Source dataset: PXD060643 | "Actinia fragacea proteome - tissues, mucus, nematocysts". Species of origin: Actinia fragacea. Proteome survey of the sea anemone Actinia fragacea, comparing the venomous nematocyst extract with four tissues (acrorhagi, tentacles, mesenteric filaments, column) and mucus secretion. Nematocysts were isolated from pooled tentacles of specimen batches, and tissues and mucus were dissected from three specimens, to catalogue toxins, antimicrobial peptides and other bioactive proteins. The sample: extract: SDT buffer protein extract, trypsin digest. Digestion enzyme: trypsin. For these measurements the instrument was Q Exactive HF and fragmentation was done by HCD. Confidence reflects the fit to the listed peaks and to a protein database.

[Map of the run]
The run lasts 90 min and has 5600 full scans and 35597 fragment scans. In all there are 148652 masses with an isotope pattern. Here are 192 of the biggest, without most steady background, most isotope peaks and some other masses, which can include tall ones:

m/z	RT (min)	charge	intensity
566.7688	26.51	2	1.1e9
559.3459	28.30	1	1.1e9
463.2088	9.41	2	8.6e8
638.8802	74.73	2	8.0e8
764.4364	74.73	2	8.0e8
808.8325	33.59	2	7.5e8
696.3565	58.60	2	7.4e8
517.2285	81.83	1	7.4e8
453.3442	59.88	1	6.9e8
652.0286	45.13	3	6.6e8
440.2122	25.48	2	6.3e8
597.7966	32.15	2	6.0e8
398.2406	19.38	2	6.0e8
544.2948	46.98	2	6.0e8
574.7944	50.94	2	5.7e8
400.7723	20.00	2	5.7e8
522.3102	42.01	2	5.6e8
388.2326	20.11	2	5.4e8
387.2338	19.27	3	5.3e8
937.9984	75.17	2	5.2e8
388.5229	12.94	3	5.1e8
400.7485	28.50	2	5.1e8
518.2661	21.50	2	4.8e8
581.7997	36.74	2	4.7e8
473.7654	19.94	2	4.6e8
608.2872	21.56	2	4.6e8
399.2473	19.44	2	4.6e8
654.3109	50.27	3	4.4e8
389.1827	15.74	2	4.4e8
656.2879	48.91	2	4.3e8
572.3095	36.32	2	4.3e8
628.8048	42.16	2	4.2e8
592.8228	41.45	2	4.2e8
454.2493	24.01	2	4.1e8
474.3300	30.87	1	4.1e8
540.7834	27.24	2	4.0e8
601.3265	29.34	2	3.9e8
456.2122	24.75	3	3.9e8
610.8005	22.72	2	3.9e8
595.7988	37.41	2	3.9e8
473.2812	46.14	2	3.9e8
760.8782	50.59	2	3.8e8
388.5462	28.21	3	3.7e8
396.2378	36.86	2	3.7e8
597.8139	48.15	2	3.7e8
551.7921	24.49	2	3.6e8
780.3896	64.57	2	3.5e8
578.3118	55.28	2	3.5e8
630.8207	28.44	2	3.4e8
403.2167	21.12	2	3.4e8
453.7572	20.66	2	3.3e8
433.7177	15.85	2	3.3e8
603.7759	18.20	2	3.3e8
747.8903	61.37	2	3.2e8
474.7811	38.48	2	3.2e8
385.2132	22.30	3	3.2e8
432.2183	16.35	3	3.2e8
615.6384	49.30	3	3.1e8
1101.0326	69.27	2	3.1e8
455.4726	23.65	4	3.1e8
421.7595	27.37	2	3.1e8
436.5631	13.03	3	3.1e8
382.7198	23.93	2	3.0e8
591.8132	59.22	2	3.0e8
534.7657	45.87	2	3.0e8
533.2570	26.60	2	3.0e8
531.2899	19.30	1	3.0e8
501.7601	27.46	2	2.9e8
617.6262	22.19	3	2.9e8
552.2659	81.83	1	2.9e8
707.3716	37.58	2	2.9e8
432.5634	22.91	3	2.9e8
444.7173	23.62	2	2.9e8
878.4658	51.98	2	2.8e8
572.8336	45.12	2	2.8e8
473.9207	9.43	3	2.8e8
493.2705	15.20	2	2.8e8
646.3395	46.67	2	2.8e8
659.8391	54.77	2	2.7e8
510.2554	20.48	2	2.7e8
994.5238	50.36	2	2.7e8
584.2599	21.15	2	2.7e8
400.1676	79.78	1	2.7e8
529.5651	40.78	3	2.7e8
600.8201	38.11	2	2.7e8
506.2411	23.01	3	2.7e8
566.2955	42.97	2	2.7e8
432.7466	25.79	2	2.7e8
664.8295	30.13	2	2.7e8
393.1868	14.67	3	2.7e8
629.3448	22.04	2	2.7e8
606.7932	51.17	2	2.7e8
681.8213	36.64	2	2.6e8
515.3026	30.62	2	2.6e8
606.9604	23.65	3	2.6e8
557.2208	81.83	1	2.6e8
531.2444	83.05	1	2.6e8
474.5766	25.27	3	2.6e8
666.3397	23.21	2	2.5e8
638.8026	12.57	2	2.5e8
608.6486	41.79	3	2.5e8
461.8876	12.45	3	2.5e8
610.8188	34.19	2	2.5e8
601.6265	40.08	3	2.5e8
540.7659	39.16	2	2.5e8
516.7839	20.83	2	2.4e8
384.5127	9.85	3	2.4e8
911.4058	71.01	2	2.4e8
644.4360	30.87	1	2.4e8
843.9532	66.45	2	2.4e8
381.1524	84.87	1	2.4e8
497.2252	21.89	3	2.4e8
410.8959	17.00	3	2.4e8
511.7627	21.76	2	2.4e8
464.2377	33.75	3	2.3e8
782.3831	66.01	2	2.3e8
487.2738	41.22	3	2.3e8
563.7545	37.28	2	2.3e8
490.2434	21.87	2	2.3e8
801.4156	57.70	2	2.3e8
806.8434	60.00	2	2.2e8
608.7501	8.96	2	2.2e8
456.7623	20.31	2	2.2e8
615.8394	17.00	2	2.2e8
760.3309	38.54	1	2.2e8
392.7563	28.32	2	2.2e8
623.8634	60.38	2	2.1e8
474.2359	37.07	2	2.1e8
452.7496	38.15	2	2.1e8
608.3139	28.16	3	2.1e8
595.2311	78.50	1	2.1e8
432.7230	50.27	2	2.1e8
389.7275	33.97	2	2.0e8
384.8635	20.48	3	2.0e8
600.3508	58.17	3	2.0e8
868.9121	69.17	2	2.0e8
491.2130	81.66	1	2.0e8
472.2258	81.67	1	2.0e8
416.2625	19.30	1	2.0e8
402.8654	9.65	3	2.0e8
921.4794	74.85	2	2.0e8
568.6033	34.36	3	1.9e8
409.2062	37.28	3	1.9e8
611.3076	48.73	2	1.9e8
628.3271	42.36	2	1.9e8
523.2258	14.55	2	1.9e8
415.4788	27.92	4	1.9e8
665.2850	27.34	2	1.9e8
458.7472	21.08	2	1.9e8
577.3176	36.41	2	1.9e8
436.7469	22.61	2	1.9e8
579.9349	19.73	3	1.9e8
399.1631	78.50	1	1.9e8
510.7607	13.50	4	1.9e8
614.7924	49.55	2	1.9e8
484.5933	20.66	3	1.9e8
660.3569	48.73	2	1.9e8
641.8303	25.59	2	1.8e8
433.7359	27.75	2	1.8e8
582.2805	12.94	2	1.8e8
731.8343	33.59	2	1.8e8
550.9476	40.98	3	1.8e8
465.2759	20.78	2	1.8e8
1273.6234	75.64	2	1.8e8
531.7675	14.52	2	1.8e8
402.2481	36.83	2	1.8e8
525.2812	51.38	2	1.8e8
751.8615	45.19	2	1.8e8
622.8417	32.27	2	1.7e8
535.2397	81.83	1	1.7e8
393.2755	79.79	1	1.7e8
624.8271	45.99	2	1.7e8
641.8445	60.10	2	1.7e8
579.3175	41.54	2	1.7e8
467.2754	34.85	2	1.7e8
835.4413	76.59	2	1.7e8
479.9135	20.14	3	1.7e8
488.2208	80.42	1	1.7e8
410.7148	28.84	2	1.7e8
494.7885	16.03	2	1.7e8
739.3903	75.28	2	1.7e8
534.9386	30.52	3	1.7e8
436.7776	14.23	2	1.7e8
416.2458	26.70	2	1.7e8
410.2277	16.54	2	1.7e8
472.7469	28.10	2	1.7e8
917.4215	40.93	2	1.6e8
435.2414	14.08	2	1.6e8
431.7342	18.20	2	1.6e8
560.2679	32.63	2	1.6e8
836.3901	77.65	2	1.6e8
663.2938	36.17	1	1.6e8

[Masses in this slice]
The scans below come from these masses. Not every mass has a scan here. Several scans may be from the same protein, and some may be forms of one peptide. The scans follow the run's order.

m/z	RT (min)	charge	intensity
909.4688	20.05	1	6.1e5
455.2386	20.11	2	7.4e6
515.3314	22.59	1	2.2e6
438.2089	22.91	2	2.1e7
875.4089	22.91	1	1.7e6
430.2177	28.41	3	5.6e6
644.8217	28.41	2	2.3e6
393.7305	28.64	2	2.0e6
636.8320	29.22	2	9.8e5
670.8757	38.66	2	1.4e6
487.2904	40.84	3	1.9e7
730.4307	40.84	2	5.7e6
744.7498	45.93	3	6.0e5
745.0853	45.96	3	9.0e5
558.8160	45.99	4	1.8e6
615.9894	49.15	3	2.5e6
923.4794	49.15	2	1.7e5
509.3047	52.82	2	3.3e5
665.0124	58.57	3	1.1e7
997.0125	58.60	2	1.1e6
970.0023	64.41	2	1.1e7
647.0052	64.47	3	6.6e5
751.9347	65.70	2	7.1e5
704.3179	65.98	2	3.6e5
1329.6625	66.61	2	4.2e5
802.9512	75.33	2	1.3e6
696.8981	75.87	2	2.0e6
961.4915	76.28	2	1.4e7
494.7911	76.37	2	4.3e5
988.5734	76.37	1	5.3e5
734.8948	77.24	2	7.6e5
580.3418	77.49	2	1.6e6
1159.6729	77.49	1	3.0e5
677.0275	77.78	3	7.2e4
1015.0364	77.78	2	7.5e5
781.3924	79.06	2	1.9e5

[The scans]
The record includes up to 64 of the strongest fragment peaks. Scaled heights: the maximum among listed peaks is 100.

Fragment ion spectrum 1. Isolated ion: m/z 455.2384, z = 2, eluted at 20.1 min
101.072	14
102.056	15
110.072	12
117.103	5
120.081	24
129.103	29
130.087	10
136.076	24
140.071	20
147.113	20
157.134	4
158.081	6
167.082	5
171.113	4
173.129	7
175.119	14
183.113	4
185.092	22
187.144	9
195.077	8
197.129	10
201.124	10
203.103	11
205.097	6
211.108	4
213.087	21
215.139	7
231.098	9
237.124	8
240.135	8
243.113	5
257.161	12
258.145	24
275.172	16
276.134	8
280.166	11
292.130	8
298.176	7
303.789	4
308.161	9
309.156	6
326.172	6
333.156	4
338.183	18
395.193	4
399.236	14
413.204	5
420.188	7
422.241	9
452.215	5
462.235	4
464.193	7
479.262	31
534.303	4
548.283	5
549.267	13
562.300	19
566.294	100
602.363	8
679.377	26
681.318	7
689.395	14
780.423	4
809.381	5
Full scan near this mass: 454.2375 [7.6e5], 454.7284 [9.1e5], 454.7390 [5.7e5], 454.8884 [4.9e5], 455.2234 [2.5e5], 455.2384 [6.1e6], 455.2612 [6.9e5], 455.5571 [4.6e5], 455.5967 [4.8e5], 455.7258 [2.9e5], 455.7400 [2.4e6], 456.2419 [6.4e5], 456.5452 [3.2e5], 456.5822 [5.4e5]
Annotated peaks:
147.113 → y1
275.172 → y2
422.241 → y3
479.262 → y4
240.135 → y4++
566.294 → y5
679.377 → y6
780.423 → y7
231.098 → b2
129.103 → y1-H2O
130.087 → y1-NH3
257.161 → y2-H2O
258.145 → y2-NH3
462.235 → y4-NH3
548.283 → y5-H2O
549.267 → y5-NH3
213.087 → b2-H2O
326.172 → b3-H2O
413.204 → b4-H2O
102.056 → a1
203.103 → a2
173.129 → IS-CO internal
183.113 → IS-H2O internal
187.144 → TI-CO internal
197.129 → TI-H2O internal
201.124 → IS internal
205.097 → GF internal
215.139 → TI internal
276.134 → FQ internal
292.130 → SGF internal
333.156 → GFQ internal
420.188 → SGFQ internal
101.072 → Imm-Q
120.081 → Imm-F
Best match: ETISGFQK (confidence 0.99)

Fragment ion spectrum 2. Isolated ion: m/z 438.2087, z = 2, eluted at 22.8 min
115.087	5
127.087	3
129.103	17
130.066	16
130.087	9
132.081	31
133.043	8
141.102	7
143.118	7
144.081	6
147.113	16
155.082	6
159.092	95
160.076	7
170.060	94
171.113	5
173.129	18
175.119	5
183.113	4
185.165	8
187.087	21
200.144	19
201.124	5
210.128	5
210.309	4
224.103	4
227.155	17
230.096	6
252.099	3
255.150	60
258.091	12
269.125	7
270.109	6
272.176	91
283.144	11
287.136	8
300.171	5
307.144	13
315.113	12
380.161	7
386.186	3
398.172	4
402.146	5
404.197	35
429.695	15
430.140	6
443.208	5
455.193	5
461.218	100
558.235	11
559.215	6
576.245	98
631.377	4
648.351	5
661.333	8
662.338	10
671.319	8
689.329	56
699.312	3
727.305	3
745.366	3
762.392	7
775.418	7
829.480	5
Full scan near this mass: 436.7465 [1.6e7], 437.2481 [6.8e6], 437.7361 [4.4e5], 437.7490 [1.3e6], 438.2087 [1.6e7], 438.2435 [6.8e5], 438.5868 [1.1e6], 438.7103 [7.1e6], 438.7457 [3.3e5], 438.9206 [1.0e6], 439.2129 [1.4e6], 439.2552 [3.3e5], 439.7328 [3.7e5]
Annotated peaks:
147.113 → y1
307.144 → y2
404.197 → y3
461.218 → y4
576.245 → y5
689.329 → y6
300.171 → b2
129.103 → y1-H2O
130.087 → y1-NH3
386.186 → y3-H2O
443.208 → y4-H2O
558.235 → y5-H2O
559.215 → y5-NH3
671.319 → y6-H2O
272.176 → a2
429.695 → precursor-NH3++
127.087 → GP-CO internal
155.082 → GP internal
230.096 → PC[Carbamidomethyl]-CO internal
258.091 → PC[Carbamidomethyl] internal
270.109 → DGP internal
315.113 → GPC[Carbamidomethyl] internal
430.140 → DGPC[Carbamidomethyl] internal
133.043 → Imm-C(cam)
159.092 → Imm-W
Best match: WIDGPC[Carbamidomethyl]K (confidence 0.99)

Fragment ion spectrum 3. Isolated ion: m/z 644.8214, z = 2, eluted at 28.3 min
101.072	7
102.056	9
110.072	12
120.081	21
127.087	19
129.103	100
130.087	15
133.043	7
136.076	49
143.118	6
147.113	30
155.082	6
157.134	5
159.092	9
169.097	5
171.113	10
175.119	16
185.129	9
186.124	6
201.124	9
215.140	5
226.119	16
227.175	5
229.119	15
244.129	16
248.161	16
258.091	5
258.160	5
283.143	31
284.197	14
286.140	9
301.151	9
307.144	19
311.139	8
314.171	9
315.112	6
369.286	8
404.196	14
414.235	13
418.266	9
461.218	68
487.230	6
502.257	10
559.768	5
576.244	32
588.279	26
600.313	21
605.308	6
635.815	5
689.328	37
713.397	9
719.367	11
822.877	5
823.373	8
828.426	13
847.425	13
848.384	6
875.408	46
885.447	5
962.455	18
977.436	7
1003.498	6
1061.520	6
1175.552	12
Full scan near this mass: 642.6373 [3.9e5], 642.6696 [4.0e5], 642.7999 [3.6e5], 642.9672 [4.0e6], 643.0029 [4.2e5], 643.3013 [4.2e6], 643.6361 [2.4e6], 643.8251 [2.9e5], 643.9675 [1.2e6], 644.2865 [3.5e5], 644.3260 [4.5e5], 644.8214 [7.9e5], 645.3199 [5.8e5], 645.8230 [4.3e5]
Against scan 2, this peptide measures about 413.23 Da heavier. Shared peaks include that scan's y1, y2, y3, y4, y5 and y6. Moved by the same mass: that scan's b2 to 713.397 (b6 here).
Annotated peaks:
147.113 → y1
307.144 → y2
404.196 → y3
461.218 → y4
576.244 → y5
689.328 → y6
875.408 → y7
1003.498 → y8
502.257 → y8++
559.768 → y9++
1175.552 → y10
588.279 → y10++
171.113 → b2
286.140 → b3
414.235 → b4
600.313 → b5
713.397 → b6
828.426 → b7
885.447 → b8
129.103 → y1-H2O
130.087 → y1-NH3
143.118 → a2
635.815 → precursor-H2O++
127.087 → GP-CO internal
155.082 → GP internal
201.124 → ID-CO internal
229.119 → ID internal
244.129 → DK internal
258.091 → PC[Carbamidomethyl] internal
301.151 → GDK internal
315.112 → GPC[Carbamidomethyl] internal
487.230 → GDKW internal
133.043 → Imm-C(cam)
159.092 → Imm-W
Best match: IGDKWIDGPC[Carbamidomethyl]K (confidence 0.99)

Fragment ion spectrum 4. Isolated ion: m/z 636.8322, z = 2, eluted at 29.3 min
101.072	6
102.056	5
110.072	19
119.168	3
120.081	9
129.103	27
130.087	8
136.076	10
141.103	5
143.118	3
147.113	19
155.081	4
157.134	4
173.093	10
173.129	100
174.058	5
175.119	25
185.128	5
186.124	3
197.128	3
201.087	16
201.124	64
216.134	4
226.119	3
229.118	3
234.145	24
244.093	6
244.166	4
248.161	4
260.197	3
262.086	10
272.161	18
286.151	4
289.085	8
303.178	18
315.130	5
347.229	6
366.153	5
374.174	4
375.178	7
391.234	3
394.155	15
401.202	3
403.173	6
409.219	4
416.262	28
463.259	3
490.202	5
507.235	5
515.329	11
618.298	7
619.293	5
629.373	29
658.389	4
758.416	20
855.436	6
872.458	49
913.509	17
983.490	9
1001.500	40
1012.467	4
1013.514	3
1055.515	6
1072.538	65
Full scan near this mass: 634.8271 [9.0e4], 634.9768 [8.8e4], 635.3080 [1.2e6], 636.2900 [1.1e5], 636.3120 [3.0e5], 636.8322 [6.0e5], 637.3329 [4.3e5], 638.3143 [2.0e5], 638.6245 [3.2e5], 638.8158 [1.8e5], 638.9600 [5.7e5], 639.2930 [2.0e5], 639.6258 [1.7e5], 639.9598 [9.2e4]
Annotated peaks:
175.119 → y1
303.178 → y2
416.262 → y3
515.329 → y4
629.373 → y5
758.416 → y6
872.458 → y7
1001.500 → y8
1072.538 → y9
201.124 → b2
272.161 → b3
401.202 → b4
286.151 → y2-NH3
855.436 → y7-NH3
983.490 → y8-H2O
1055.515 → y9-NH3
173.129 → a2
244.166 → a3
157.134 → LA-CO internal
173.093 → AE-CO internal
185.128 → LA internal
201.087 → AE internal
244.093 → EN internal
315.130 → AEN internal
101.072 → Imm-Q
102.056 → Imm-E
Best match: SLAENENVLQR (confidence 0.99)

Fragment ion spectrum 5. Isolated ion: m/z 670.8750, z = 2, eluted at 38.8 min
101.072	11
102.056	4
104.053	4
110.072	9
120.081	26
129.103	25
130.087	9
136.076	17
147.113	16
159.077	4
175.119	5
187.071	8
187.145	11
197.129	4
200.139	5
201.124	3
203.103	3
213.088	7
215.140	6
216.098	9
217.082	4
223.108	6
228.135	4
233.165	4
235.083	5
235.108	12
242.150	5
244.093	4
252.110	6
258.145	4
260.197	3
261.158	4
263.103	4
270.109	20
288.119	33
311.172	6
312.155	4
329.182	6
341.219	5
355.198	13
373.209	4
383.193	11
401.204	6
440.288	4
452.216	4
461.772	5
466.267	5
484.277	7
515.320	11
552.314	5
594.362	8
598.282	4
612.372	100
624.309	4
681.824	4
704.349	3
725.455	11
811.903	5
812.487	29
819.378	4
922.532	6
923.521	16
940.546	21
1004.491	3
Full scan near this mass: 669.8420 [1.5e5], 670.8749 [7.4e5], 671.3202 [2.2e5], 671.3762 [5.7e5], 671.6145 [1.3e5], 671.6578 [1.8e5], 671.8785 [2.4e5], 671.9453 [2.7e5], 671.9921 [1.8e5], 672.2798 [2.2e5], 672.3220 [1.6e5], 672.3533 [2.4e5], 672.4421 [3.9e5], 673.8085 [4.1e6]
Annotated peaks: -
Best match: unknown

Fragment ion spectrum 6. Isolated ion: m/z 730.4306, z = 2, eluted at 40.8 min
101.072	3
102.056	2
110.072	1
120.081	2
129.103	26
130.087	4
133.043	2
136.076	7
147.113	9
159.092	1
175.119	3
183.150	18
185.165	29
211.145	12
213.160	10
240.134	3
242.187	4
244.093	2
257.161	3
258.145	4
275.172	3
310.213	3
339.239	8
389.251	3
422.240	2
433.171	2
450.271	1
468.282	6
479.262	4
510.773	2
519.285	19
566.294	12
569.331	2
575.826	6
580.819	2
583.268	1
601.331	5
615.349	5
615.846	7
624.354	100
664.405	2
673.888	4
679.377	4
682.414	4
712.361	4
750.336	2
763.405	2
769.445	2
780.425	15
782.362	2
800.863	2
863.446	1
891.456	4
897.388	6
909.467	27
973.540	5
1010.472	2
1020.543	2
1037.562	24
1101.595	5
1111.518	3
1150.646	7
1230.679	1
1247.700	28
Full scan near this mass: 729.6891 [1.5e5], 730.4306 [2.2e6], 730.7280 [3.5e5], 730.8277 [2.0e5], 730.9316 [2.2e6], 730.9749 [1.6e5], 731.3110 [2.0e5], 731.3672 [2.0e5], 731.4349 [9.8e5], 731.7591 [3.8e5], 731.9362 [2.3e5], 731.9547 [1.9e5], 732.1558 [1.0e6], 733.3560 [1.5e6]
Compared with scan 1, the neutral mass is about 550.38 Da heavier. Shared peaks include scan 1's y1, y2, y3, y4, y5, y6 and y7.
Annotated peaks:
147.113 → y1
275.172 → y2
422.240 → y3
479.262 → y4
566.294 → y5
679.377 → y6
780.425 → y7
909.467 → y8
1037.562 → y9
519.285 → y9++
1150.646 → y10
575.826 → y10++
1247.700 → y11
624.354 → y11++
673.888 → y12++
213.160 → b2
310.213 → b3
129.103 → y1-H2O
130.087 → y1-NH3
257.161 → y2-H2O
258.145 → y2-NH3
763.405 → y7-NH3
891.456 → y8-H2O
1020.543 → y9-NH3
510.773 → y9-NH3++
1230.679 → y11-NH3
615.349 → y11-H2O++
615.846 → y11-NH3++
185.165 → a2
183.150 → PL-CO internal
211.145 → PL internal
242.187 → LK internal
339.239 → PLK internal
468.282 → PLKE internal
569.331 → PLKET internal
682.414 → PLKETI internal
101.072 → Imm-Q
102.056 → Imm-E
120.081 → Imm-F
Best match: LVPLKETISGFQK (confidence 0.99)

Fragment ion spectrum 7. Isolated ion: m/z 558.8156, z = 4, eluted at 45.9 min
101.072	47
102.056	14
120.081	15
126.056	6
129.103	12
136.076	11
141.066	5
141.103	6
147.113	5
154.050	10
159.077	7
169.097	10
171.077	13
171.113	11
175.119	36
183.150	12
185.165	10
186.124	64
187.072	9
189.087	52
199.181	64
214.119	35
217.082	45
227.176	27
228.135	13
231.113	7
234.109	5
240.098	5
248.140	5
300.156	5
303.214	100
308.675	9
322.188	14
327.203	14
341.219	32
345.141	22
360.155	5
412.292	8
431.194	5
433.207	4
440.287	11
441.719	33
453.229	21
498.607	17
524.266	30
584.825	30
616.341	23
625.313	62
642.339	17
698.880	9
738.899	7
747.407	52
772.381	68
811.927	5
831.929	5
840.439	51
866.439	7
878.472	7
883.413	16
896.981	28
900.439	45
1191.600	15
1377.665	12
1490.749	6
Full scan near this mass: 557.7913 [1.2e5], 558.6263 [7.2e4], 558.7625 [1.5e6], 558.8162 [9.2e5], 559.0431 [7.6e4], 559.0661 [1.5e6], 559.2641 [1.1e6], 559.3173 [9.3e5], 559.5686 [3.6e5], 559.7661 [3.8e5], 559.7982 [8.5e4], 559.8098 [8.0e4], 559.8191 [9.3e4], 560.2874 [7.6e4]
Annotated peaks:
175.119 → y1
303.214 → y2
616.341 → y5
308.675 → y5++
584.825 → y10++
642.339 → y11++
698.880 → y12++
747.407 → y13++
498.607 → y13+++
811.927 → y14++
840.439 → y15++
896.981 → y16++
227.176 → b2
341.219 → b3
440.287 → b4
738.899 → y13-NH3++
831.929 → y15-NH3++
199.181 → a2
412.292 → a4
300.156 → IGE internal
327.203 → INV internal
102.056 → Imm-E
Best match: IINVIGEPIDERGPIPTDKR (confidence 0.99)

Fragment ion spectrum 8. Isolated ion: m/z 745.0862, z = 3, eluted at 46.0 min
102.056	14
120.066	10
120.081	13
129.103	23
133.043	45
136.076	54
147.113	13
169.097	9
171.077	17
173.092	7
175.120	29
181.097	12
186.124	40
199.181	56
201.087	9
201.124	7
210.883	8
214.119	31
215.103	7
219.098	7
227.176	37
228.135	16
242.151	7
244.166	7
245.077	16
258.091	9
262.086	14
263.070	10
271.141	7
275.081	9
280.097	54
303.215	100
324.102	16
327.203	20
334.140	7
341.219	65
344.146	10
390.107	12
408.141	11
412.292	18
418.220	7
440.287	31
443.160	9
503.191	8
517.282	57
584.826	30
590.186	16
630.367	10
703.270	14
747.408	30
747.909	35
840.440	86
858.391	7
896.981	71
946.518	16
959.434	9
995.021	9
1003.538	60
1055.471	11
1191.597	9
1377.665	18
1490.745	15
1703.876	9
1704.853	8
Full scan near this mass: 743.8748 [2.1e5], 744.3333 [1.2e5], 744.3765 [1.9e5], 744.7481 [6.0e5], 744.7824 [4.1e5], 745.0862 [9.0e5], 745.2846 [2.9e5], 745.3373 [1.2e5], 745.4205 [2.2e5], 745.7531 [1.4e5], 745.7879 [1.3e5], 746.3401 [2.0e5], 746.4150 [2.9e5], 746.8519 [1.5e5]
Annotated peaks:
175.120 → y1
303.215 → y2
584.826 → y10++
747.408 → y13++
840.440 → y15++
896.981 → y16++
946.518 → y17++
1003.538 → y18++
227.176 → b2
341.219 → b3
440.287 → b4
995.021 → y18-NH3++
199.181 → a2
412.292 → a4
186.124 → NV-CO internal
214.119 → NV internal
228.135 → IN internal
245.077 → DE internal
327.203 → INV internal
102.056 → Imm-E
747.909 → y13++ 13C
Best match: IINVIGEPIDERGPIPTDKR with an M+1 precursor (confidence 0.90)

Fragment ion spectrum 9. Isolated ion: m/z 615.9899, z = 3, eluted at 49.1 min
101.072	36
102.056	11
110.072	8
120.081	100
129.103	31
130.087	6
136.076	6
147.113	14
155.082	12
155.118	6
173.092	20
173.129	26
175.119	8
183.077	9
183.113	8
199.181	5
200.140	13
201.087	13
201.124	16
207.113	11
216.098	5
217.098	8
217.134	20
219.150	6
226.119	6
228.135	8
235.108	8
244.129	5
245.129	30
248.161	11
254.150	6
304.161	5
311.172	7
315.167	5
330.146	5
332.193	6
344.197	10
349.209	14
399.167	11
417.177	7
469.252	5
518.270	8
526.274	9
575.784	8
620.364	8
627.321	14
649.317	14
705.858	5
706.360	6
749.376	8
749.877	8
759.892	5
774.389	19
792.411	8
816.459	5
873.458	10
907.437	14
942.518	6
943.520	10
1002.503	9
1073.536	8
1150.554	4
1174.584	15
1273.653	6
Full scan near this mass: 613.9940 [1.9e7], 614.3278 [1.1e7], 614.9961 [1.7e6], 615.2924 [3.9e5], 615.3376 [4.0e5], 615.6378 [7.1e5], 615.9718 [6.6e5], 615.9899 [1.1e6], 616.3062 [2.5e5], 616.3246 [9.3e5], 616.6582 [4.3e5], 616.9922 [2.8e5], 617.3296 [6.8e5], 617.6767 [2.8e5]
Annotated peaks:
147.113 → y1
332.193 → y3
469.252 → y4
526.274 → y5
627.321 → y6
774.389 → y7
873.458 → y8
1002.503 → y9
1073.536 → y10
1174.584 → y11
1273.653 → y12
201.124 → b2
129.103 → y1-H2O
130.087 → y1-NH3
315.167 → y3-NH3
183.113 → b2-H2O
311.172 → b3-H2O
749.376 → b14-NH3++
173.129 → a2
344.197 → PFV internal
101.072 → Imm-Q
102.056 → Imm-E
110.072 → Imm-H
120.081 → Imm-F
749.877 → b14-NH3++ 13C
Best match: LSQPFVTAEVFTGHQGK (confidence 0.99)

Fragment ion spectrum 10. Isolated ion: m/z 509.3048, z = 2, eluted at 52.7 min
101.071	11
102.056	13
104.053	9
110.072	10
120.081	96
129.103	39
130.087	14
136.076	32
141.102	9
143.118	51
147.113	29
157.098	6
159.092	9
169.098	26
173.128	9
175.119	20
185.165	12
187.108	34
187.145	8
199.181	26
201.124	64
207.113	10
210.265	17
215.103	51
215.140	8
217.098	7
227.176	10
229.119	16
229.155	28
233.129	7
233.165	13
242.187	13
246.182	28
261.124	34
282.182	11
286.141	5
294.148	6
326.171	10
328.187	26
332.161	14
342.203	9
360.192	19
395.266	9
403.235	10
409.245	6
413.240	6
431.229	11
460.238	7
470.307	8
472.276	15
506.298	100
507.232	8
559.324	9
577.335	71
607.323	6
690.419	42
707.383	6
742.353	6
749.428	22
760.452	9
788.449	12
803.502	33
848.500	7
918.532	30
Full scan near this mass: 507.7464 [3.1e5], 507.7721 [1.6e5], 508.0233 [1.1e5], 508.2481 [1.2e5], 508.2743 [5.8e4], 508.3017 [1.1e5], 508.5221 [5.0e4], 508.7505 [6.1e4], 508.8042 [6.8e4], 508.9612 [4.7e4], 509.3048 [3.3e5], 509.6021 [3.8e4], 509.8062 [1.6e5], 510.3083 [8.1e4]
Annotated peaks:
147.113 → y1
246.182 → y2
409.245 → y3
506.298 → y4
577.335 → y5
690.419 → y6
803.502 → y7
918.532 → y8
215.103 → b2
328.187 → b3
129.103 → y1-H2O
130.087 → y1-NH3
229.155 → y2-NH3
187.108 → a2
141.102 → AP-CO internal
169.098 → AP internal
199.181 → LL-CO internal
201.124 → DL-CO internal
227.176 → LL internal
229.119 → DL internal
233.129 → PY-CO internal
261.124 → PY internal
282.182 → LAP internal
332.161 → APY internal
342.203 → DLL internal
360.192 → PYV internal
395.266 → LLAP internal
413.240 → DLLA internal
431.229 → APYV internal
136.076 → Imm-Y
Best match: VDLLAPYVK (confidence 0.99)

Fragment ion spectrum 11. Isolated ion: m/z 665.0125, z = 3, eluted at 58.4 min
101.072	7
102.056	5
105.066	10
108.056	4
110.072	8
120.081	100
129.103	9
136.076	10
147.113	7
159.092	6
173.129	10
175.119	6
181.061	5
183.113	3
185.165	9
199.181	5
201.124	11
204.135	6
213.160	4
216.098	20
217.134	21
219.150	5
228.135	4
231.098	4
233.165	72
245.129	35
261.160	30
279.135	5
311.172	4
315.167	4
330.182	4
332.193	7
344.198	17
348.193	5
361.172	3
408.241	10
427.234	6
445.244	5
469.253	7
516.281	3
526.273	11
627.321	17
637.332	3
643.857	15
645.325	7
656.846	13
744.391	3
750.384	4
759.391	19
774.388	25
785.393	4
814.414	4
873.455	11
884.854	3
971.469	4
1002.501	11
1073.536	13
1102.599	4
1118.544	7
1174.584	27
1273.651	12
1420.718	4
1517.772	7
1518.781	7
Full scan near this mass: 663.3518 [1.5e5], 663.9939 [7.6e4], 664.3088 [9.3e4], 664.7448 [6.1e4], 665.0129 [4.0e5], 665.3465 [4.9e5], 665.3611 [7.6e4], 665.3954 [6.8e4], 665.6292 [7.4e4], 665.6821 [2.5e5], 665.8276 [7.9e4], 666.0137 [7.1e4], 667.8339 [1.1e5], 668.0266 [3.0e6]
Compared with scan 9, this peptide measures about 147.07 Da heavier. Recurring here: that scan's y5, y6, y7, y8, y9, y10, y11 and y12. Shifted by that mass: scan 9's b2 to 348.193 (b3 here).
Annotated peaks:
147.113 → y1
204.135 → y2
332.193 → y3
469.253 → y4
526.273 → y5
627.321 → y6
774.388 → y7
873.455 → y8
1002.501 → y9
1073.536 → y10
1174.584 → y11
1273.651 → y12
637.332 → y12++
1420.718 → y13
1517.772 → y14
759.391 → y14++
261.160 → b2
348.193 → b3
129.103 → y1-H2O
315.167 → y3-NH3
750.384 → y14-H2O++
814.414 → y15-H2O++
330.182 → b3-H2O
233.165 → a2
173.129 → LS-CO internal
183.113 → LS-H2O internal
201.124 → LS internal
216.098 → SQ internal
217.134 → PF-CO internal
245.129 → PF internal
344.198 → PFV internal
445.244 → PFVT internal
516.281 → PFVTA internal
645.325 → PFVTAE internal
101.072 → Imm-Q
102.056 → Imm-E
110.072 → Imm-H
120.081 → Imm-F
1518.781 → y14 13C
Best match: FLSQPFVTAEVFTGHQGK (confidence 0.99)

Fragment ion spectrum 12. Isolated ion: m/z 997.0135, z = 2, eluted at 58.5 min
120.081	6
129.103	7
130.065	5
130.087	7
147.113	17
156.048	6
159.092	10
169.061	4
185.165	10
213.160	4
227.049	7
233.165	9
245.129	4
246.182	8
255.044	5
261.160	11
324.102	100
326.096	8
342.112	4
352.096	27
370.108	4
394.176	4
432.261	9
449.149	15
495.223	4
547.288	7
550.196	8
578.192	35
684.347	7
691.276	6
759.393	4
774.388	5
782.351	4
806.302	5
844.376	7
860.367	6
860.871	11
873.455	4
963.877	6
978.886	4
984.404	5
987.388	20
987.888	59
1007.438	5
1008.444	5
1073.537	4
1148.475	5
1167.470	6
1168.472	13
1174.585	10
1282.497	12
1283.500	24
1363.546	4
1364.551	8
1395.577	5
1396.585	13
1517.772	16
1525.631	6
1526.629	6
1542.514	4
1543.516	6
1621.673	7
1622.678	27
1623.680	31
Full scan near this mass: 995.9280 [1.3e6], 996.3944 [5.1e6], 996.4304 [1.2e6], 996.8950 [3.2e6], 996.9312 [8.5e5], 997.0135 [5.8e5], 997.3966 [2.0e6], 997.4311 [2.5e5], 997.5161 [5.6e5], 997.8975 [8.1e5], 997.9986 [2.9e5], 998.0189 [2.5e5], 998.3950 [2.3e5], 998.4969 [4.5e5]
The same neutral mass as scan 11, at another charge and at about the same time. Shared peaks include scan 11's b2, y1, y7, y8, y10, y11, y14 and y14++.
Annotated peaks:
147.113 → y1
774.388 → y7
873.455 → y8
1073.537 → y10
1174.585 → y11
1517.772 → y14
759.393 → y14++
261.160 → b2
129.103 → y1-H2O
130.087 → y1-NH3
233.165 → a2
120.081 → Imm-F
Best match: FLSQPFVTAEVFTGHQGK (confidence 0.90)

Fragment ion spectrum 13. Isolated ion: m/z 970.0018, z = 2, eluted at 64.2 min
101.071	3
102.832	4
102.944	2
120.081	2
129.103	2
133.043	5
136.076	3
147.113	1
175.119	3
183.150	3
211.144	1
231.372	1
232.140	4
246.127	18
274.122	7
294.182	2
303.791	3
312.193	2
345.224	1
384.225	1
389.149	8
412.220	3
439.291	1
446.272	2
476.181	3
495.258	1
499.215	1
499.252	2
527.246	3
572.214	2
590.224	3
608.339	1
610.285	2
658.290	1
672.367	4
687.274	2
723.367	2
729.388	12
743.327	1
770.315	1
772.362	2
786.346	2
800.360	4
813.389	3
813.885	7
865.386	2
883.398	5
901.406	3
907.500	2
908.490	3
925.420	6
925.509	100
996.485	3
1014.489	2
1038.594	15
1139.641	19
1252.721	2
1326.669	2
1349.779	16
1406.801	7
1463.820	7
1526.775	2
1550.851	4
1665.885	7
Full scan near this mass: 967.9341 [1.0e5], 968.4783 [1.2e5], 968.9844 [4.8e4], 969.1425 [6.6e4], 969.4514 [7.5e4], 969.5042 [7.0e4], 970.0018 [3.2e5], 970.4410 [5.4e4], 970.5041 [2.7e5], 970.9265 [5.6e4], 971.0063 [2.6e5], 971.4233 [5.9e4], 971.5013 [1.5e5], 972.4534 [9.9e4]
Annotated peaks:
175.119 → y1
232.140 → y2
345.224 → y3
446.272 → y4
672.367 → y6
729.388 → y7
925.509 → y9
1038.594 → y10
1139.641 → y11
1252.721 → y12
1349.779 → y13
1406.801 → y14
1463.820 → y15
1550.851 → y16
1665.885 → y17
274.122 → b2
389.149 → b3
476.181 → b4
590.224 → b6
687.274 → b7
800.360 → b8
901.406 → b9
1014.489 → b10
907.500 → y9-H2O
908.490 → y9-NH3
572.214 → b6-H2O
883.398 → b9-H2O
996.485 → b10-H2O
133.043 → a1
246.127 → a2
772.362 → a8
183.150 → PI-CO internal
211.144 → PI internal
294.182 → PIT-H2O internal
312.193 → PIT internal
Best match: C[Carbamidomethyl]IDSGGPITIPVGPETLGR (confidence 0.99)

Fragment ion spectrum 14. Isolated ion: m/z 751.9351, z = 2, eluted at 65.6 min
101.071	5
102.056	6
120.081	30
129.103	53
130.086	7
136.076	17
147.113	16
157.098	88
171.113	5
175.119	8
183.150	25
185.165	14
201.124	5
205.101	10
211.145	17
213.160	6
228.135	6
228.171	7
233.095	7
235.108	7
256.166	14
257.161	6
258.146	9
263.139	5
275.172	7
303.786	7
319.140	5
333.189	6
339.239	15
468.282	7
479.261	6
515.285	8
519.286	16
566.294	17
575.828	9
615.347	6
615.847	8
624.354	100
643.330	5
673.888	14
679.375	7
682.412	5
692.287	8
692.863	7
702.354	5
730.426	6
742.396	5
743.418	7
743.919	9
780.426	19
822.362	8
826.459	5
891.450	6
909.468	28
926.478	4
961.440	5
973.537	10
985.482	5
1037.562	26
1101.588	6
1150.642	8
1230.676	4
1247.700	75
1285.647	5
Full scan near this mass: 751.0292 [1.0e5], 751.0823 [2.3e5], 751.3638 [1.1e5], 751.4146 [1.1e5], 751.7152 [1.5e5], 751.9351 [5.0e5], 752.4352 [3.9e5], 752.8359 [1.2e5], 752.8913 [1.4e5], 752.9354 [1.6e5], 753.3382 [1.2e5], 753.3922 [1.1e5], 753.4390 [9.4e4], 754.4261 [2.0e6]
Relative to scan 6, the neutral mass is about 43.01 Da heavier. Recurring here: scan 6's y8, y9, y9++, y10, y10++, y11, y11++ and y12++. Moved by the same mass: that scan's b2 to 256.166.
Annotated peaks:
147.113 → y1
275.172 → y2
479.261 → y4
566.294 → y5
679.375 → y6
780.426 → y7
909.468 → y8
1037.562 → y9
519.286 → y9++
1150.642 → y10
575.828 → y10++
1247.700 → y11
624.354 → y11++
673.888 → y12++
157.098 → b1
256.166 → b2
130.086 → y1-NH3
257.161 → y2-H2O
258.146 → y2-NH3
891.450 → y8-H2O
1230.676 → y11-NH3
615.347 → y11-H2O++
615.847 → y11-NH3++
129.103 → a1
228.171 → a2
743.418 → precursor-NH3++
183.150 → PL-CO internal
201.124 → IS internal
211.145 → PL internal
339.239 → PLK internal
468.282 → PLKE internal
682.412 → PLKETI internal
101.071 → Imm-Q
102.056 → Imm-E
120.081 → Imm-F
743.919 → precursor-NH3++ 13C
Best match: [Carbamyl]-LVPLKETISGFQK (confidence 0.90)

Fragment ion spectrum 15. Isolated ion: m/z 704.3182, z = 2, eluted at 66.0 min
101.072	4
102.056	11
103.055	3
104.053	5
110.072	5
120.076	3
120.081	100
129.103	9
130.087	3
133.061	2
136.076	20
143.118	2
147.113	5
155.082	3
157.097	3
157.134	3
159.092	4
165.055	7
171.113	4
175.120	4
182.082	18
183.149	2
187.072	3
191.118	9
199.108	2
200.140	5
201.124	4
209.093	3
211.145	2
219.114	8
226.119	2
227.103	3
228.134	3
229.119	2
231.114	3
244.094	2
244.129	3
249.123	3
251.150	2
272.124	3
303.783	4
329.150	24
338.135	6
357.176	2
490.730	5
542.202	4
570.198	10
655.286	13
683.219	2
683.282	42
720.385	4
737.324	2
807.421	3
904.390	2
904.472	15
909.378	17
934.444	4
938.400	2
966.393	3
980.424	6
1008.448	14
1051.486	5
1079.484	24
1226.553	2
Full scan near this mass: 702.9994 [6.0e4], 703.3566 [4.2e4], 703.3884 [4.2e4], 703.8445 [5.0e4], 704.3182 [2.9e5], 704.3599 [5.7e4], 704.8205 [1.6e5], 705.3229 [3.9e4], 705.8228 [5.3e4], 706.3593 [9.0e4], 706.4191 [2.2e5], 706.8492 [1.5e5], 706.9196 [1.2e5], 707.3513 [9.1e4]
Annotated peaks:
182.082 → y1
329.150 → y2
187.072 → b2
570.198 → b5
683.282 → b6
909.378 → b8
1008.448 → b9
1079.484 → b10
1226.553 → b11
542.202 → a5
655.286 → a6
1051.486 → a10
143.118 → VA-CO internal
171.113 → VA internal
183.149 → LP-CO internal
191.118 → AF-CO internal
199.108 → PE-CO internal
201.124 → EV-CO internal
209.093 → PE-H2O internal
211.145 → LP internal
219.114 → AF internal
227.103 → PE internal
229.119 → EV internal
251.150 → HL internal
102.056 → Imm-E
104.053 → Imm-M
110.072 → Imm-H
120.081 → Imm-F
136.076 → Imm-Y
Best match: GEMDHLPEVAFY (confidence 0.99)

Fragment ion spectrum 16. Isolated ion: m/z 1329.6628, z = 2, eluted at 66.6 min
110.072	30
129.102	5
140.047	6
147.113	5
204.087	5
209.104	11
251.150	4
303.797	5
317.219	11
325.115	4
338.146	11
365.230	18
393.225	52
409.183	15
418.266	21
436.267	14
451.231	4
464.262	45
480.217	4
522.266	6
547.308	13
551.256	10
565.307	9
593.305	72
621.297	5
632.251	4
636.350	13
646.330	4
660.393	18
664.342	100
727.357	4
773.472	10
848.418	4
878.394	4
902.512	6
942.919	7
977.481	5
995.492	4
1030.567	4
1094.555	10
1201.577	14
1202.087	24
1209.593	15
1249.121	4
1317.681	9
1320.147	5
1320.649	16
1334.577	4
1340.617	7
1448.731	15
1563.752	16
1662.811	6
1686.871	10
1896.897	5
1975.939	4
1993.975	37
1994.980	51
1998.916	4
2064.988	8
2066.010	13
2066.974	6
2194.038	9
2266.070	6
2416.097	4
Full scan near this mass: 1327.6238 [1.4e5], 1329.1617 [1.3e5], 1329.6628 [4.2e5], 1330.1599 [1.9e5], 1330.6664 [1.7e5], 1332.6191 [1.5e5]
Annotated peaks:
147.113 → y1
317.219 → y3
418.266 → y4
547.308 → y5
660.393 → y6
773.472 → y7
902.512 → y8
1030.567 → y9
1317.681 → y12
1448.731 → y13
1563.752 → y14
1662.811 → y15
1896.897 → y17
1993.975 → y18
2064.988 → y19
2194.038 → y20
1201.577 → y22++
393.225 → b4
464.262 → b5
593.305 → b6
664.342 → b7
848.418 → b9
995.492 → b10
1094.555 → b11
1209.593 → b12
1340.617 → b13
878.394 → b17++
942.919 → b18++
129.102 → y1-H2O
1975.939 → y18-H2O
1249.121 → y23-H2O++
646.330 → b7-H2O
977.481 → b10-H2O
365.230 → a4
436.267 → a5
565.307 → a6
1320.147 → precursor-H2O++
1320.649 → precursor-NH3++
209.104 → HA internal
251.150 → IH internal
338.146 → HAE internal
409.183 → HAEA internal
451.231 → IHAE internal
110.072 → Imm-H
1202.087 → y22++ 13C
1994.980 → y18 13C
Best match: AAIHAEAPSFVDMGTEQEILETGIK with an M+1 precursor (confidence 0.99)

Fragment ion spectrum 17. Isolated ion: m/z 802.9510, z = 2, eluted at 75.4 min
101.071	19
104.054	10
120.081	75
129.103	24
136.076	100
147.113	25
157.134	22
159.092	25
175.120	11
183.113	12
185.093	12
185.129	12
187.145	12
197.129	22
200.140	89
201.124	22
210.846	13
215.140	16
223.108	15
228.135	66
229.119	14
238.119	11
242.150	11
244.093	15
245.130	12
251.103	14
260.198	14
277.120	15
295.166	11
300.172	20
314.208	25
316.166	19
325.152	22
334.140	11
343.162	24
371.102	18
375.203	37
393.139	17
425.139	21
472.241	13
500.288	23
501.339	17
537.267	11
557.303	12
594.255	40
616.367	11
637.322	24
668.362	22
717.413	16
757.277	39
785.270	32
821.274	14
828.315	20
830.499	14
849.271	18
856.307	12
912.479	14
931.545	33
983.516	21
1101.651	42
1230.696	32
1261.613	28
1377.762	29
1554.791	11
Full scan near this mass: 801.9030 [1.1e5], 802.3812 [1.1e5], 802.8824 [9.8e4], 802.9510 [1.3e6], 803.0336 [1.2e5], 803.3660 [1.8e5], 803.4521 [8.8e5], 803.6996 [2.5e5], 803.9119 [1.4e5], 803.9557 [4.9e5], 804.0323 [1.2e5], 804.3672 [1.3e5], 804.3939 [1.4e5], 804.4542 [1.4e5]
Annotated peaks:
147.113 → y1
260.198 → y2
501.339 → y4
616.367 → y5
717.413 → y6
830.499 → y7
931.545 → y8
1101.651 → y10
1230.696 → y11
1377.762 → y12
228.135 → b2
375.203 → b3
129.103 → y1-H2O
200.140 → a2
334.140 → FEG internal
101.071 → Imm-Q
120.081 → Imm-F
Best match: NLFEGLTLTDLQLK (confidence 0.99)

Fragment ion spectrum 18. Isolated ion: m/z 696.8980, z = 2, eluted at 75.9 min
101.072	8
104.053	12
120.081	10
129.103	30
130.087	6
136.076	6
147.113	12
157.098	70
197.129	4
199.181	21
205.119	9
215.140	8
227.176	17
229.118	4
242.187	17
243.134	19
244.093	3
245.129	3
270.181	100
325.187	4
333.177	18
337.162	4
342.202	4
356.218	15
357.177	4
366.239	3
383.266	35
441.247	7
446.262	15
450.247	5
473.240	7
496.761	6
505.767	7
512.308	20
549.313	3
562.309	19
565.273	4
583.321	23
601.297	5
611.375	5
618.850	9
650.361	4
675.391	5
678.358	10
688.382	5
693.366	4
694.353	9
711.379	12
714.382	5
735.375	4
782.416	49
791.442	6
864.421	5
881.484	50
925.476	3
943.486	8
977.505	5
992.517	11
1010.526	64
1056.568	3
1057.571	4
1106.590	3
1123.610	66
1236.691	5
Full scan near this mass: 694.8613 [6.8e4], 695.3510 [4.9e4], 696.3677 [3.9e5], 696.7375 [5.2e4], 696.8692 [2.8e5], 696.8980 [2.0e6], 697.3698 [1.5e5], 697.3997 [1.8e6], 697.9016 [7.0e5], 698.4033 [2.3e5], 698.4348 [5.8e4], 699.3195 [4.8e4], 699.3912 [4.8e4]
Annotated peaks:
147.113 → y1
333.177 → y3
446.262 → y4
583.321 → y5
711.379 → y6
782.416 → y7
881.484 → y8
441.247 → y8++
1010.526 → y9
505.767 → y9++
1123.610 → y10
562.309 → y10++
1236.691 → y11
618.850 → y11++
157.098 → b1
270.181 → b2
383.266 → b3
512.308 → b4
611.375 → b5
130.087 → y1-NH3
693.366 → y6-H2O
694.353 → y6-NH3
992.517 → y9-H2O
496.761 → y9-H2O++
1106.590 → y10-NH3
129.103 → a1
242.187 → a2
688.382 → precursor-NH3++
199.181 → IL-CO internal
215.140 → LE-CO internal
227.176 → IL internal
229.118 → EV internal
243.134 → LE internal
337.162 → AQH internal
342.202 → LEV internal
356.218 → ILE internal
450.247 → AQHL internal
101.072 → Imm-Q
Best match: [Carbamyl]-LILEVAQHLGEK (confidence 0.85); or other (confidence 0.15)

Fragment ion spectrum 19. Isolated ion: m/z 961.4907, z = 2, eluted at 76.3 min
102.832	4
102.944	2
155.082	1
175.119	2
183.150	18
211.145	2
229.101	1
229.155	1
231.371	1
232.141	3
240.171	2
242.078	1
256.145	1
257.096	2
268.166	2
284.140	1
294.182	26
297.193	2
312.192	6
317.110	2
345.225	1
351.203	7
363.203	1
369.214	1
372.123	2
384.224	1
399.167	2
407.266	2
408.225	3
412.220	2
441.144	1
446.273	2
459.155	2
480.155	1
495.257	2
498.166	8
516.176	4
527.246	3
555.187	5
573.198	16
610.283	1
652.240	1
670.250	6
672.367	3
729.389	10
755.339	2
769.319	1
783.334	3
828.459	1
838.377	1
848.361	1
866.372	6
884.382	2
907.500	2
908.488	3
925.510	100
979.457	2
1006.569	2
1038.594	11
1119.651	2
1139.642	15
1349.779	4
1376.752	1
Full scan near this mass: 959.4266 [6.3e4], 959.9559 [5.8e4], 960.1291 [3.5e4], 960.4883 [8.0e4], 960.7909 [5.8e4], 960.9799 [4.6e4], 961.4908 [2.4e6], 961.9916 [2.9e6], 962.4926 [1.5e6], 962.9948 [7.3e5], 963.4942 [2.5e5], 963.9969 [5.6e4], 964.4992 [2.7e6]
Relative to scan 13, this peptide measures about 17.02 Da lighter. Shared peaks include that scan's y3, y4, y6, y7, y9, y10, y11 and y13. Moved by the same mass: that scan's b2 to 257.096, b3 to 372.123, b4 to 459.155, b6 to 573.198, b7 to 670.250.
Annotated peaks:
175.119 → y1
232.141 → y2
345.225 → y3
446.273 → y4
672.367 → y6
729.389 → y7
828.459 → y8
925.510 → y9
1038.594 → y10
1139.642 → y11
1349.779 → y13
257.096 → b2
372.123 → b3
459.155 → b4
516.176 → b5
573.198 → b6
670.250 → b7
783.334 → b8
884.382 → b9
907.500 → y9-H2O
908.488 → y9-NH3
441.144 → b4-H2O
498.166 → b5-H2O
555.187 → b6-H2O
652.240 → b7-H2O
866.372 → b9-H2O
979.457 → b10-H2O
229.101 → a2
755.339 → a8
155.082 → GP internal
183.150 → PI-CO internal
211.145 → PI internal
268.166 → GPI internal
294.182 → PIT-H2O internal
312.192 → PIT internal
317.110 → DSGG internal
351.203 → PVGP internal
369.214 → GPIT internal
Best match: C[Pyro-carbamidomethyl]IDSGGPITIPVGPETLGR (confidence 0.75); or other (confidence 0.25)

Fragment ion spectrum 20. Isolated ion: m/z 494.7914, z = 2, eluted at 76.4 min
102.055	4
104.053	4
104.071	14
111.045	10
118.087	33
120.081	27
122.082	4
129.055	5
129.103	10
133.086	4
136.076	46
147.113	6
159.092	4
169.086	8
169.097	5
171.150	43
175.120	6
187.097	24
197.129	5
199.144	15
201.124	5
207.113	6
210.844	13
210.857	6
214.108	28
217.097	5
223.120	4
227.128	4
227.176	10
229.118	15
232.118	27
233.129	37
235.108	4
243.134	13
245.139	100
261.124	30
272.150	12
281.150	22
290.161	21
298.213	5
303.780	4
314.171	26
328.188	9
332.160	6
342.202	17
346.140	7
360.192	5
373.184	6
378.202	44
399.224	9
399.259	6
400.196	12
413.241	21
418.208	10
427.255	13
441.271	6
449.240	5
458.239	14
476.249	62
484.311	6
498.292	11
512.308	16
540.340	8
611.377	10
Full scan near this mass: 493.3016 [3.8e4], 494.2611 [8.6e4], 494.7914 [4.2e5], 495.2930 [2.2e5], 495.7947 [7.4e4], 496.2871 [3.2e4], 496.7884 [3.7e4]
Annotated peaks:
118.087 → y1
281.150 → y2
378.202 → y3
449.240 → y4
199.144 → b2
314.171 → b3
427.255 → b4
540.340 → b5
611.377 → b6
360.192 → y3-H2O
171.150 → a2
399.259 → a4
298.213 → LLA internal
328.188 → VDL internal
332.160 → APY internal
342.202 → DLL internal
413.241 → DLLA internal
441.271 → VDLL internal
136.076 → Imm-Y
Best match: VVDLLAPYV (confidence 0.99)

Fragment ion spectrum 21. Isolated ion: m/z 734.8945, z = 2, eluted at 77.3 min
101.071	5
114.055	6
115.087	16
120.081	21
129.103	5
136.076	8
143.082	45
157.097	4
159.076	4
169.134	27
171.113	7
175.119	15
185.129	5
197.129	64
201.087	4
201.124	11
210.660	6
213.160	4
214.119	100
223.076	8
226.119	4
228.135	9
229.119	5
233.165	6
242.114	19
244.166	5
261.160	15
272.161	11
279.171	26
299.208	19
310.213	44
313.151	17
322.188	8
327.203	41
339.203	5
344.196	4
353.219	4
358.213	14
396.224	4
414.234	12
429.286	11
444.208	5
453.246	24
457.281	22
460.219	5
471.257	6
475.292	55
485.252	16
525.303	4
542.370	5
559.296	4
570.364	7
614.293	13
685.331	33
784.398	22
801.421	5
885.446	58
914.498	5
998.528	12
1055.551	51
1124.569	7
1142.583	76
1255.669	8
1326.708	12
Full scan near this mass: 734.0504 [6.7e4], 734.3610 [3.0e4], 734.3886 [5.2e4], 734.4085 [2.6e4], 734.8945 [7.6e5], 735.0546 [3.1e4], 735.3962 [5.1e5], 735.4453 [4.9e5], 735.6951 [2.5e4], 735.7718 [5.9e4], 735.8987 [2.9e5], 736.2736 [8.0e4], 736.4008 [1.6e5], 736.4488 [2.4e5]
Annotated peaks:
175.119 → y1
322.188 → y2
485.252 → y3
614.293 → y4
685.331 → y5
784.398 → y6
885.446 → y7
998.528 → y8
1055.551 → y9
1142.583 → y10
1255.669 → y11
1326.708 → y12
143.082 → b1
214.119 → b2
327.203 → b3
414.234 → b4
471.257 → b5
1124.569 → y10-H2O
396.224 → b4-H2O
453.246 → b5-H2O
115.087 → a1
299.208 → a3
171.113 → GL internal
185.129 → AL internal
201.087 → AE internal
201.124 → LS internal
272.161 → ALS internal
120.081 → Imm-F
136.076 → Imm-Y
Best match: [Carbamyl]-VALSGLTVAEYFR (confidence 0.90)

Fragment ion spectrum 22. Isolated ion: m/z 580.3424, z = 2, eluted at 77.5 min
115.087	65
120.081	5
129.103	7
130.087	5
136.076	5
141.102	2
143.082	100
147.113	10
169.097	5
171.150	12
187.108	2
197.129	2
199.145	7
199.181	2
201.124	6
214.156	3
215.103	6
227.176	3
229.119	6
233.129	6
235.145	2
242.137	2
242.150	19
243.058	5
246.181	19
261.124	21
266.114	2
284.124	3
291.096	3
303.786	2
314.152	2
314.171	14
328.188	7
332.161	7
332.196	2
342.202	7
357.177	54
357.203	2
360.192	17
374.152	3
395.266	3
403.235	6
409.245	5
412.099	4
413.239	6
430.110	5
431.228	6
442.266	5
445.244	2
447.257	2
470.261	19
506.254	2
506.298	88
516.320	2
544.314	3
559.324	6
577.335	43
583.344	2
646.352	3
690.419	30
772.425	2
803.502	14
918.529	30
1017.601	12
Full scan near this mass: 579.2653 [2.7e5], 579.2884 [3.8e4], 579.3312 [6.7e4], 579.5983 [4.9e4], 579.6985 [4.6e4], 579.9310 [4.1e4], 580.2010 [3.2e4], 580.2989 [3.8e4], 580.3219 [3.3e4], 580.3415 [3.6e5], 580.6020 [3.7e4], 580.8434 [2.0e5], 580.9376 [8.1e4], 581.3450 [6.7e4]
Against scan 10, the neutral mass is about 142.08 Da heavier. Shared peaks include that scan's y1, y2, y3, y4, y5, y6, y7 and y8. Shifted by that mass: that scan's b2 to 357.177 (b3 here), b3 to 470.261 (b4 here).
Annotated peaks:
147.113 → y1
246.181 → y2
409.245 → y3
506.298 → y4
577.335 → y5
690.419 → y6
803.502 → y7
918.529 → y8
1017.601 → y9
143.082 → b1
242.150 → b2
357.177 → b3
470.261 → b4
583.344 → b5
129.103 → y1-H2O
130.087 → y1-NH3
115.087 → a1
214.156 → a2
442.266 → a4
141.102 → AP-CO internal
169.097 → AP internal
187.108 → VD-CO internal
199.181 → LL-CO internal
201.124 → DL-CO internal
215.103 → VD internal
227.176 → LL internal
229.119 → DL internal
233.129 → PY-CO internal
261.124 → PY internal
328.188 → VDL internal
332.161 → APY internal
342.202 → DLL internal
360.192 → PYV internal
395.266 → LLAP internal
413.239 → DLLA internal
431.228 → APYV internal
445.244 → LAPY internal
136.076 → Imm-Y
Best match: [Carbamyl]-VVDLLAPYVK (confidence 0.90)

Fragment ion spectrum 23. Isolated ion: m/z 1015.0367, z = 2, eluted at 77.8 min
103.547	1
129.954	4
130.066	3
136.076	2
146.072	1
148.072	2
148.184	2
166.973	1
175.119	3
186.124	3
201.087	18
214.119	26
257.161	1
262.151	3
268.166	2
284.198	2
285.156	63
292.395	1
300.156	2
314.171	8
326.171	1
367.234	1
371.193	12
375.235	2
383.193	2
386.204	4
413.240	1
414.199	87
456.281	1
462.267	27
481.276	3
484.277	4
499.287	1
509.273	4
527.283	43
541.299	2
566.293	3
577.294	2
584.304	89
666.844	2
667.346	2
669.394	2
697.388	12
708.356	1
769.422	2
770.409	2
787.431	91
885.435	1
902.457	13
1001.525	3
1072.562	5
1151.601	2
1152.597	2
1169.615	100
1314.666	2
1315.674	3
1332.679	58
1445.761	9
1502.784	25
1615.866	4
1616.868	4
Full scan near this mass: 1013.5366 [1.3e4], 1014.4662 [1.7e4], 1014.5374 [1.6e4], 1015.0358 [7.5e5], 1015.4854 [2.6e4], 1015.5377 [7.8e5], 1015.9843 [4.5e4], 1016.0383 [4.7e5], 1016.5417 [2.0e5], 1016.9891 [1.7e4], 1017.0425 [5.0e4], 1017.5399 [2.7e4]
Annotated peaks:
175.119 → y1
262.151 → y2
375.235 → y3
462.267 → y4
577.294 → y5
787.431 → y7
902.457 → y8
1001.525 → y9
1072.562 → y10
1169.615 → y11
1332.679 → y12
666.844 → y12++
1445.761 → y13
1502.784 → y14
1615.866 → y15
214.119 → b2
285.156 → b3
414.199 → b4
527.283 → b5
584.304 → b6
697.388 → b7
769.422 → y7-H2O
770.409 → y7-NH3
885.435 → y8-NH3
1151.601 → y11-H2O
1152.597 → y11-NH3
1314.666 → y12-H2O
509.273 → b5-H2O
566.293 → b6-H2O
186.124 → a2
257.161 → a3
386.204 → a4
499.287 → a5
669.394 → a7
201.087 → AE internal
268.166 → PAV internal
284.198 → LGI internal
300.156 → ELG internal
314.171 → IAE internal
326.171 → DPL internal
371.193 → AELG internal
383.193 → PAVD internal
413.240 → ELGI internal
136.076 → Imm-Y
667.346 → y12++ 13C
1315.674 → y12-H2O 13C
1616.868 → y15 13C
Best match: [Carbamyl]-GIAELGIYPAVDPLDSISR (confidence 0.90)

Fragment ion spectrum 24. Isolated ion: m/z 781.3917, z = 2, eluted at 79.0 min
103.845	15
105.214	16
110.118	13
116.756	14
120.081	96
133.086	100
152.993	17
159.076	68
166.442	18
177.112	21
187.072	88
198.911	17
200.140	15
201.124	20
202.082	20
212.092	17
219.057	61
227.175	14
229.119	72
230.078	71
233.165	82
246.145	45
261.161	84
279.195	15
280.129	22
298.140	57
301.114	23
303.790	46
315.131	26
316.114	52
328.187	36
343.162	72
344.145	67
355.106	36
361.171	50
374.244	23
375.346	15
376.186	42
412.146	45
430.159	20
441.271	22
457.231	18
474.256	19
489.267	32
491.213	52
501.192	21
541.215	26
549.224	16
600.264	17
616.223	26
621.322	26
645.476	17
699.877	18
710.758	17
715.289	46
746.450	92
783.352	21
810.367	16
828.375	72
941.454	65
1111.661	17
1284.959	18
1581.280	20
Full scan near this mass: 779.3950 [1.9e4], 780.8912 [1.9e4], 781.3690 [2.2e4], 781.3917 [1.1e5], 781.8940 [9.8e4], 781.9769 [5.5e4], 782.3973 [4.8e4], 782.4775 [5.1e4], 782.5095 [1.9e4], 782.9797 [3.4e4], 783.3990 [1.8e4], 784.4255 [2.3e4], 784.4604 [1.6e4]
Annotated peaks:
246.145 → y2
361.171 → y3
474.256 → y4
621.322 → y5
187.072 → b2
316.114 → b3
501.192 → b5
616.223 → b6
715.289 → b7
828.375 → b8
941.454 → b9
229.119 → y2-NH3
343.162 → y3-H2O
344.145 → y3-NH3
457.231 → y4-NH3
810.367 → b8-H2O
159.076 → a2
301.114 → GQD internal
315.131 → EGQ internal
328.187 → DVL internal
374.244 → LLF internal
376.186 → FID internal
430.159 → EGQD internal
441.271 → DVLL internal
489.267 → LFID internal
120.081 → Imm-F
Best match: DAEGQDVLLFIDNI (confidence 0.99)

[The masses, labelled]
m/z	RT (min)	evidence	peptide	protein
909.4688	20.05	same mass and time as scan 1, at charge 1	ETISGFQK	ATP synthase subunit beta (A0A6P8IV21)
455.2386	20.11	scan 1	ETISGFQK	ATP synthase subunit beta (A0A6P8IV21)
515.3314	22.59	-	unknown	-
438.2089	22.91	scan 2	WIDGPC[Carbamidomethyl]K	GPI-anchored protein pfl2 (A0A6P8H562)
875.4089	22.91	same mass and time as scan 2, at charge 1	WIDGPC[Carbamidomethyl]K	GPI-anchored protein pfl2 (A0A6P8H562)
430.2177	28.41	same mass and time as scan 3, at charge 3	IGDKWIDGPC[Carbamidomethyl]K	GPI-anchored protein pfl2 (A0A6P8H562)
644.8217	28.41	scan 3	IGDKWIDGPC[Carbamidomethyl]K	GPI-anchored protein pfl2 (A0A6P8H562)
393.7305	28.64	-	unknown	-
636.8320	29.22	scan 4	SLAENENVLQR	GrpE protein homolog (A0A6P8IZZ6)
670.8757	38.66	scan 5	unknown	-
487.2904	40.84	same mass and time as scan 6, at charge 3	LVPLKETISGFQK	ATP synthase subunit beta (A0A6P8IV21)
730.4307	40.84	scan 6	LVPLKETISGFQK	ATP synthase subunit beta (A0A6P8IV21)
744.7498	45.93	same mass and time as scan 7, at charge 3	IINVIGEPIDERGPIPTDKR	ATP synthase subunit beta (A0A6P8IV21)
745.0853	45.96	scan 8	IINVIGEPIDERGPIPTDKR with an M+1 precursor	ATP synthase subunit beta (A0A6P8IV21)
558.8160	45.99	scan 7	IINVIGEPIDERGPIPTDKR	ATP synthase subunit beta (A0A6P8IV21)
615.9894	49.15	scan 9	LSQPFVTAEVFTGHQGK	ATP synthase subunit beta (A0A6P8IV21)
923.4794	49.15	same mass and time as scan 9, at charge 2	LSQPFVTAEVFTGHQGK	ATP synthase subunit beta (A0A6P8IV21)
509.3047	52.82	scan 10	VDLLAPYVK	ATP synthase subunit beta (A0A6P8IV21)
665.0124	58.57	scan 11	FLSQPFVTAEVFTGHQGK	ATP synthase subunit beta (A0A6P8IV21)
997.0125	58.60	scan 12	FLSQPFVTAEVFTGHQGK	ATP synthase subunit beta (A0A6P8IV21)
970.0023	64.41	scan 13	C[Carbamidomethyl]IDSGGPITIPVGPETLGR	ATP synthase subunit beta (A0A6P8IV21)
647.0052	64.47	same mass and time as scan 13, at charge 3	C[Carbamidomethyl]IDSGGPITIPVGPETLGR	ATP synthase subunit beta (A0A6P8IV21)
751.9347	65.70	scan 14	[Carbamyl]-LVPLKETISGFQK	ATP synthase subunit beta (A0A6P8IV21)
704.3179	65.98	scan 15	GEMDHLPEVAFY	ATP synthase subunit beta (A0A6P8IV21)
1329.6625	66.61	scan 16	AAIHAEAPSFVDMGTEQEILETGIK with an M+1 precursor	ATP synthase subunit beta (A0A6P8IV21)
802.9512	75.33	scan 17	NLFEGLTLTDLQLK	GrpE protein homolog (A0A6P8IZZ6)
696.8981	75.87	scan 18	[Carbamyl]-LILEVAQHLGEK	ATP synthase subunit beta (A0A6P8IV21)
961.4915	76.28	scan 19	C[Pyro-carbamidomethyl]IDSGGPITIPVGPETLGR (uncertain)	ATP synthase subunit beta (A0A6P8IV21), if the peptide is right
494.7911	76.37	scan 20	VVDLLAPYV	ATP synthase subunit beta (A0A6P8IV21)
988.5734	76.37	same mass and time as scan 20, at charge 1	VVDLLAPYV	ATP synthase subunit beta (A0A6P8IV21)
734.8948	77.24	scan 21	[Carbamyl]-VALSGLTVAEYFR	ATP synthase subunit beta (A0A6P8IV21)
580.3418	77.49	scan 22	[Carbamyl]-VVDLLAPYVK	ATP synthase subunit beta (A0A6P8IV21)
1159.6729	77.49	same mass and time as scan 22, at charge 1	[Carbamyl]-VVDLLAPYVK	ATP synthase subunit beta (A0A6P8IV21)
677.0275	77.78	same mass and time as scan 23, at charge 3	[Carbamyl]-GIAELGIYPAVDPLDSISR	ATP synthase subunit beta (A0A6P8IV21)
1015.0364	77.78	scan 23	[Carbamyl]-GIAELGIYPAVDPLDSISR	ATP synthase subunit beta (A0A6P8IV21)
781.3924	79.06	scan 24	DAEGQDVLLFIDNI	ATP synthase subunit beta (A0A6P8IV21)

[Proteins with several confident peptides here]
- Scans 1, 6, 7, 8, 9, 10, 11, 12, 13, 14, 15, 16, 18, 20, 21, 22, 23 and 24: 15 peptides of ATP synthase subunit beta (LOC116305101, A0A6P8IV21, Actinia tenebrosa). These scans cover residues 123-134, 153-226, 310-336, 416-434, 491-521 and 525-536 of its 556 residues. Scan 19 may belong here too.
- Scans 2 and 3: 2 peptides of GPI-anchored protein pfl2 (LOC116288024, A0A6P8H562, Actinia tenebrosa). These scans cover residues 166-176 of its 349 residues.
- Scans 4 and 17: 2 peptides of GrpE protein homolog (LOC116305516, A0A6P8IZZ6, Actinia tenebrosa). These scans cover residues 94-104 and 151-164 of its 230 residues.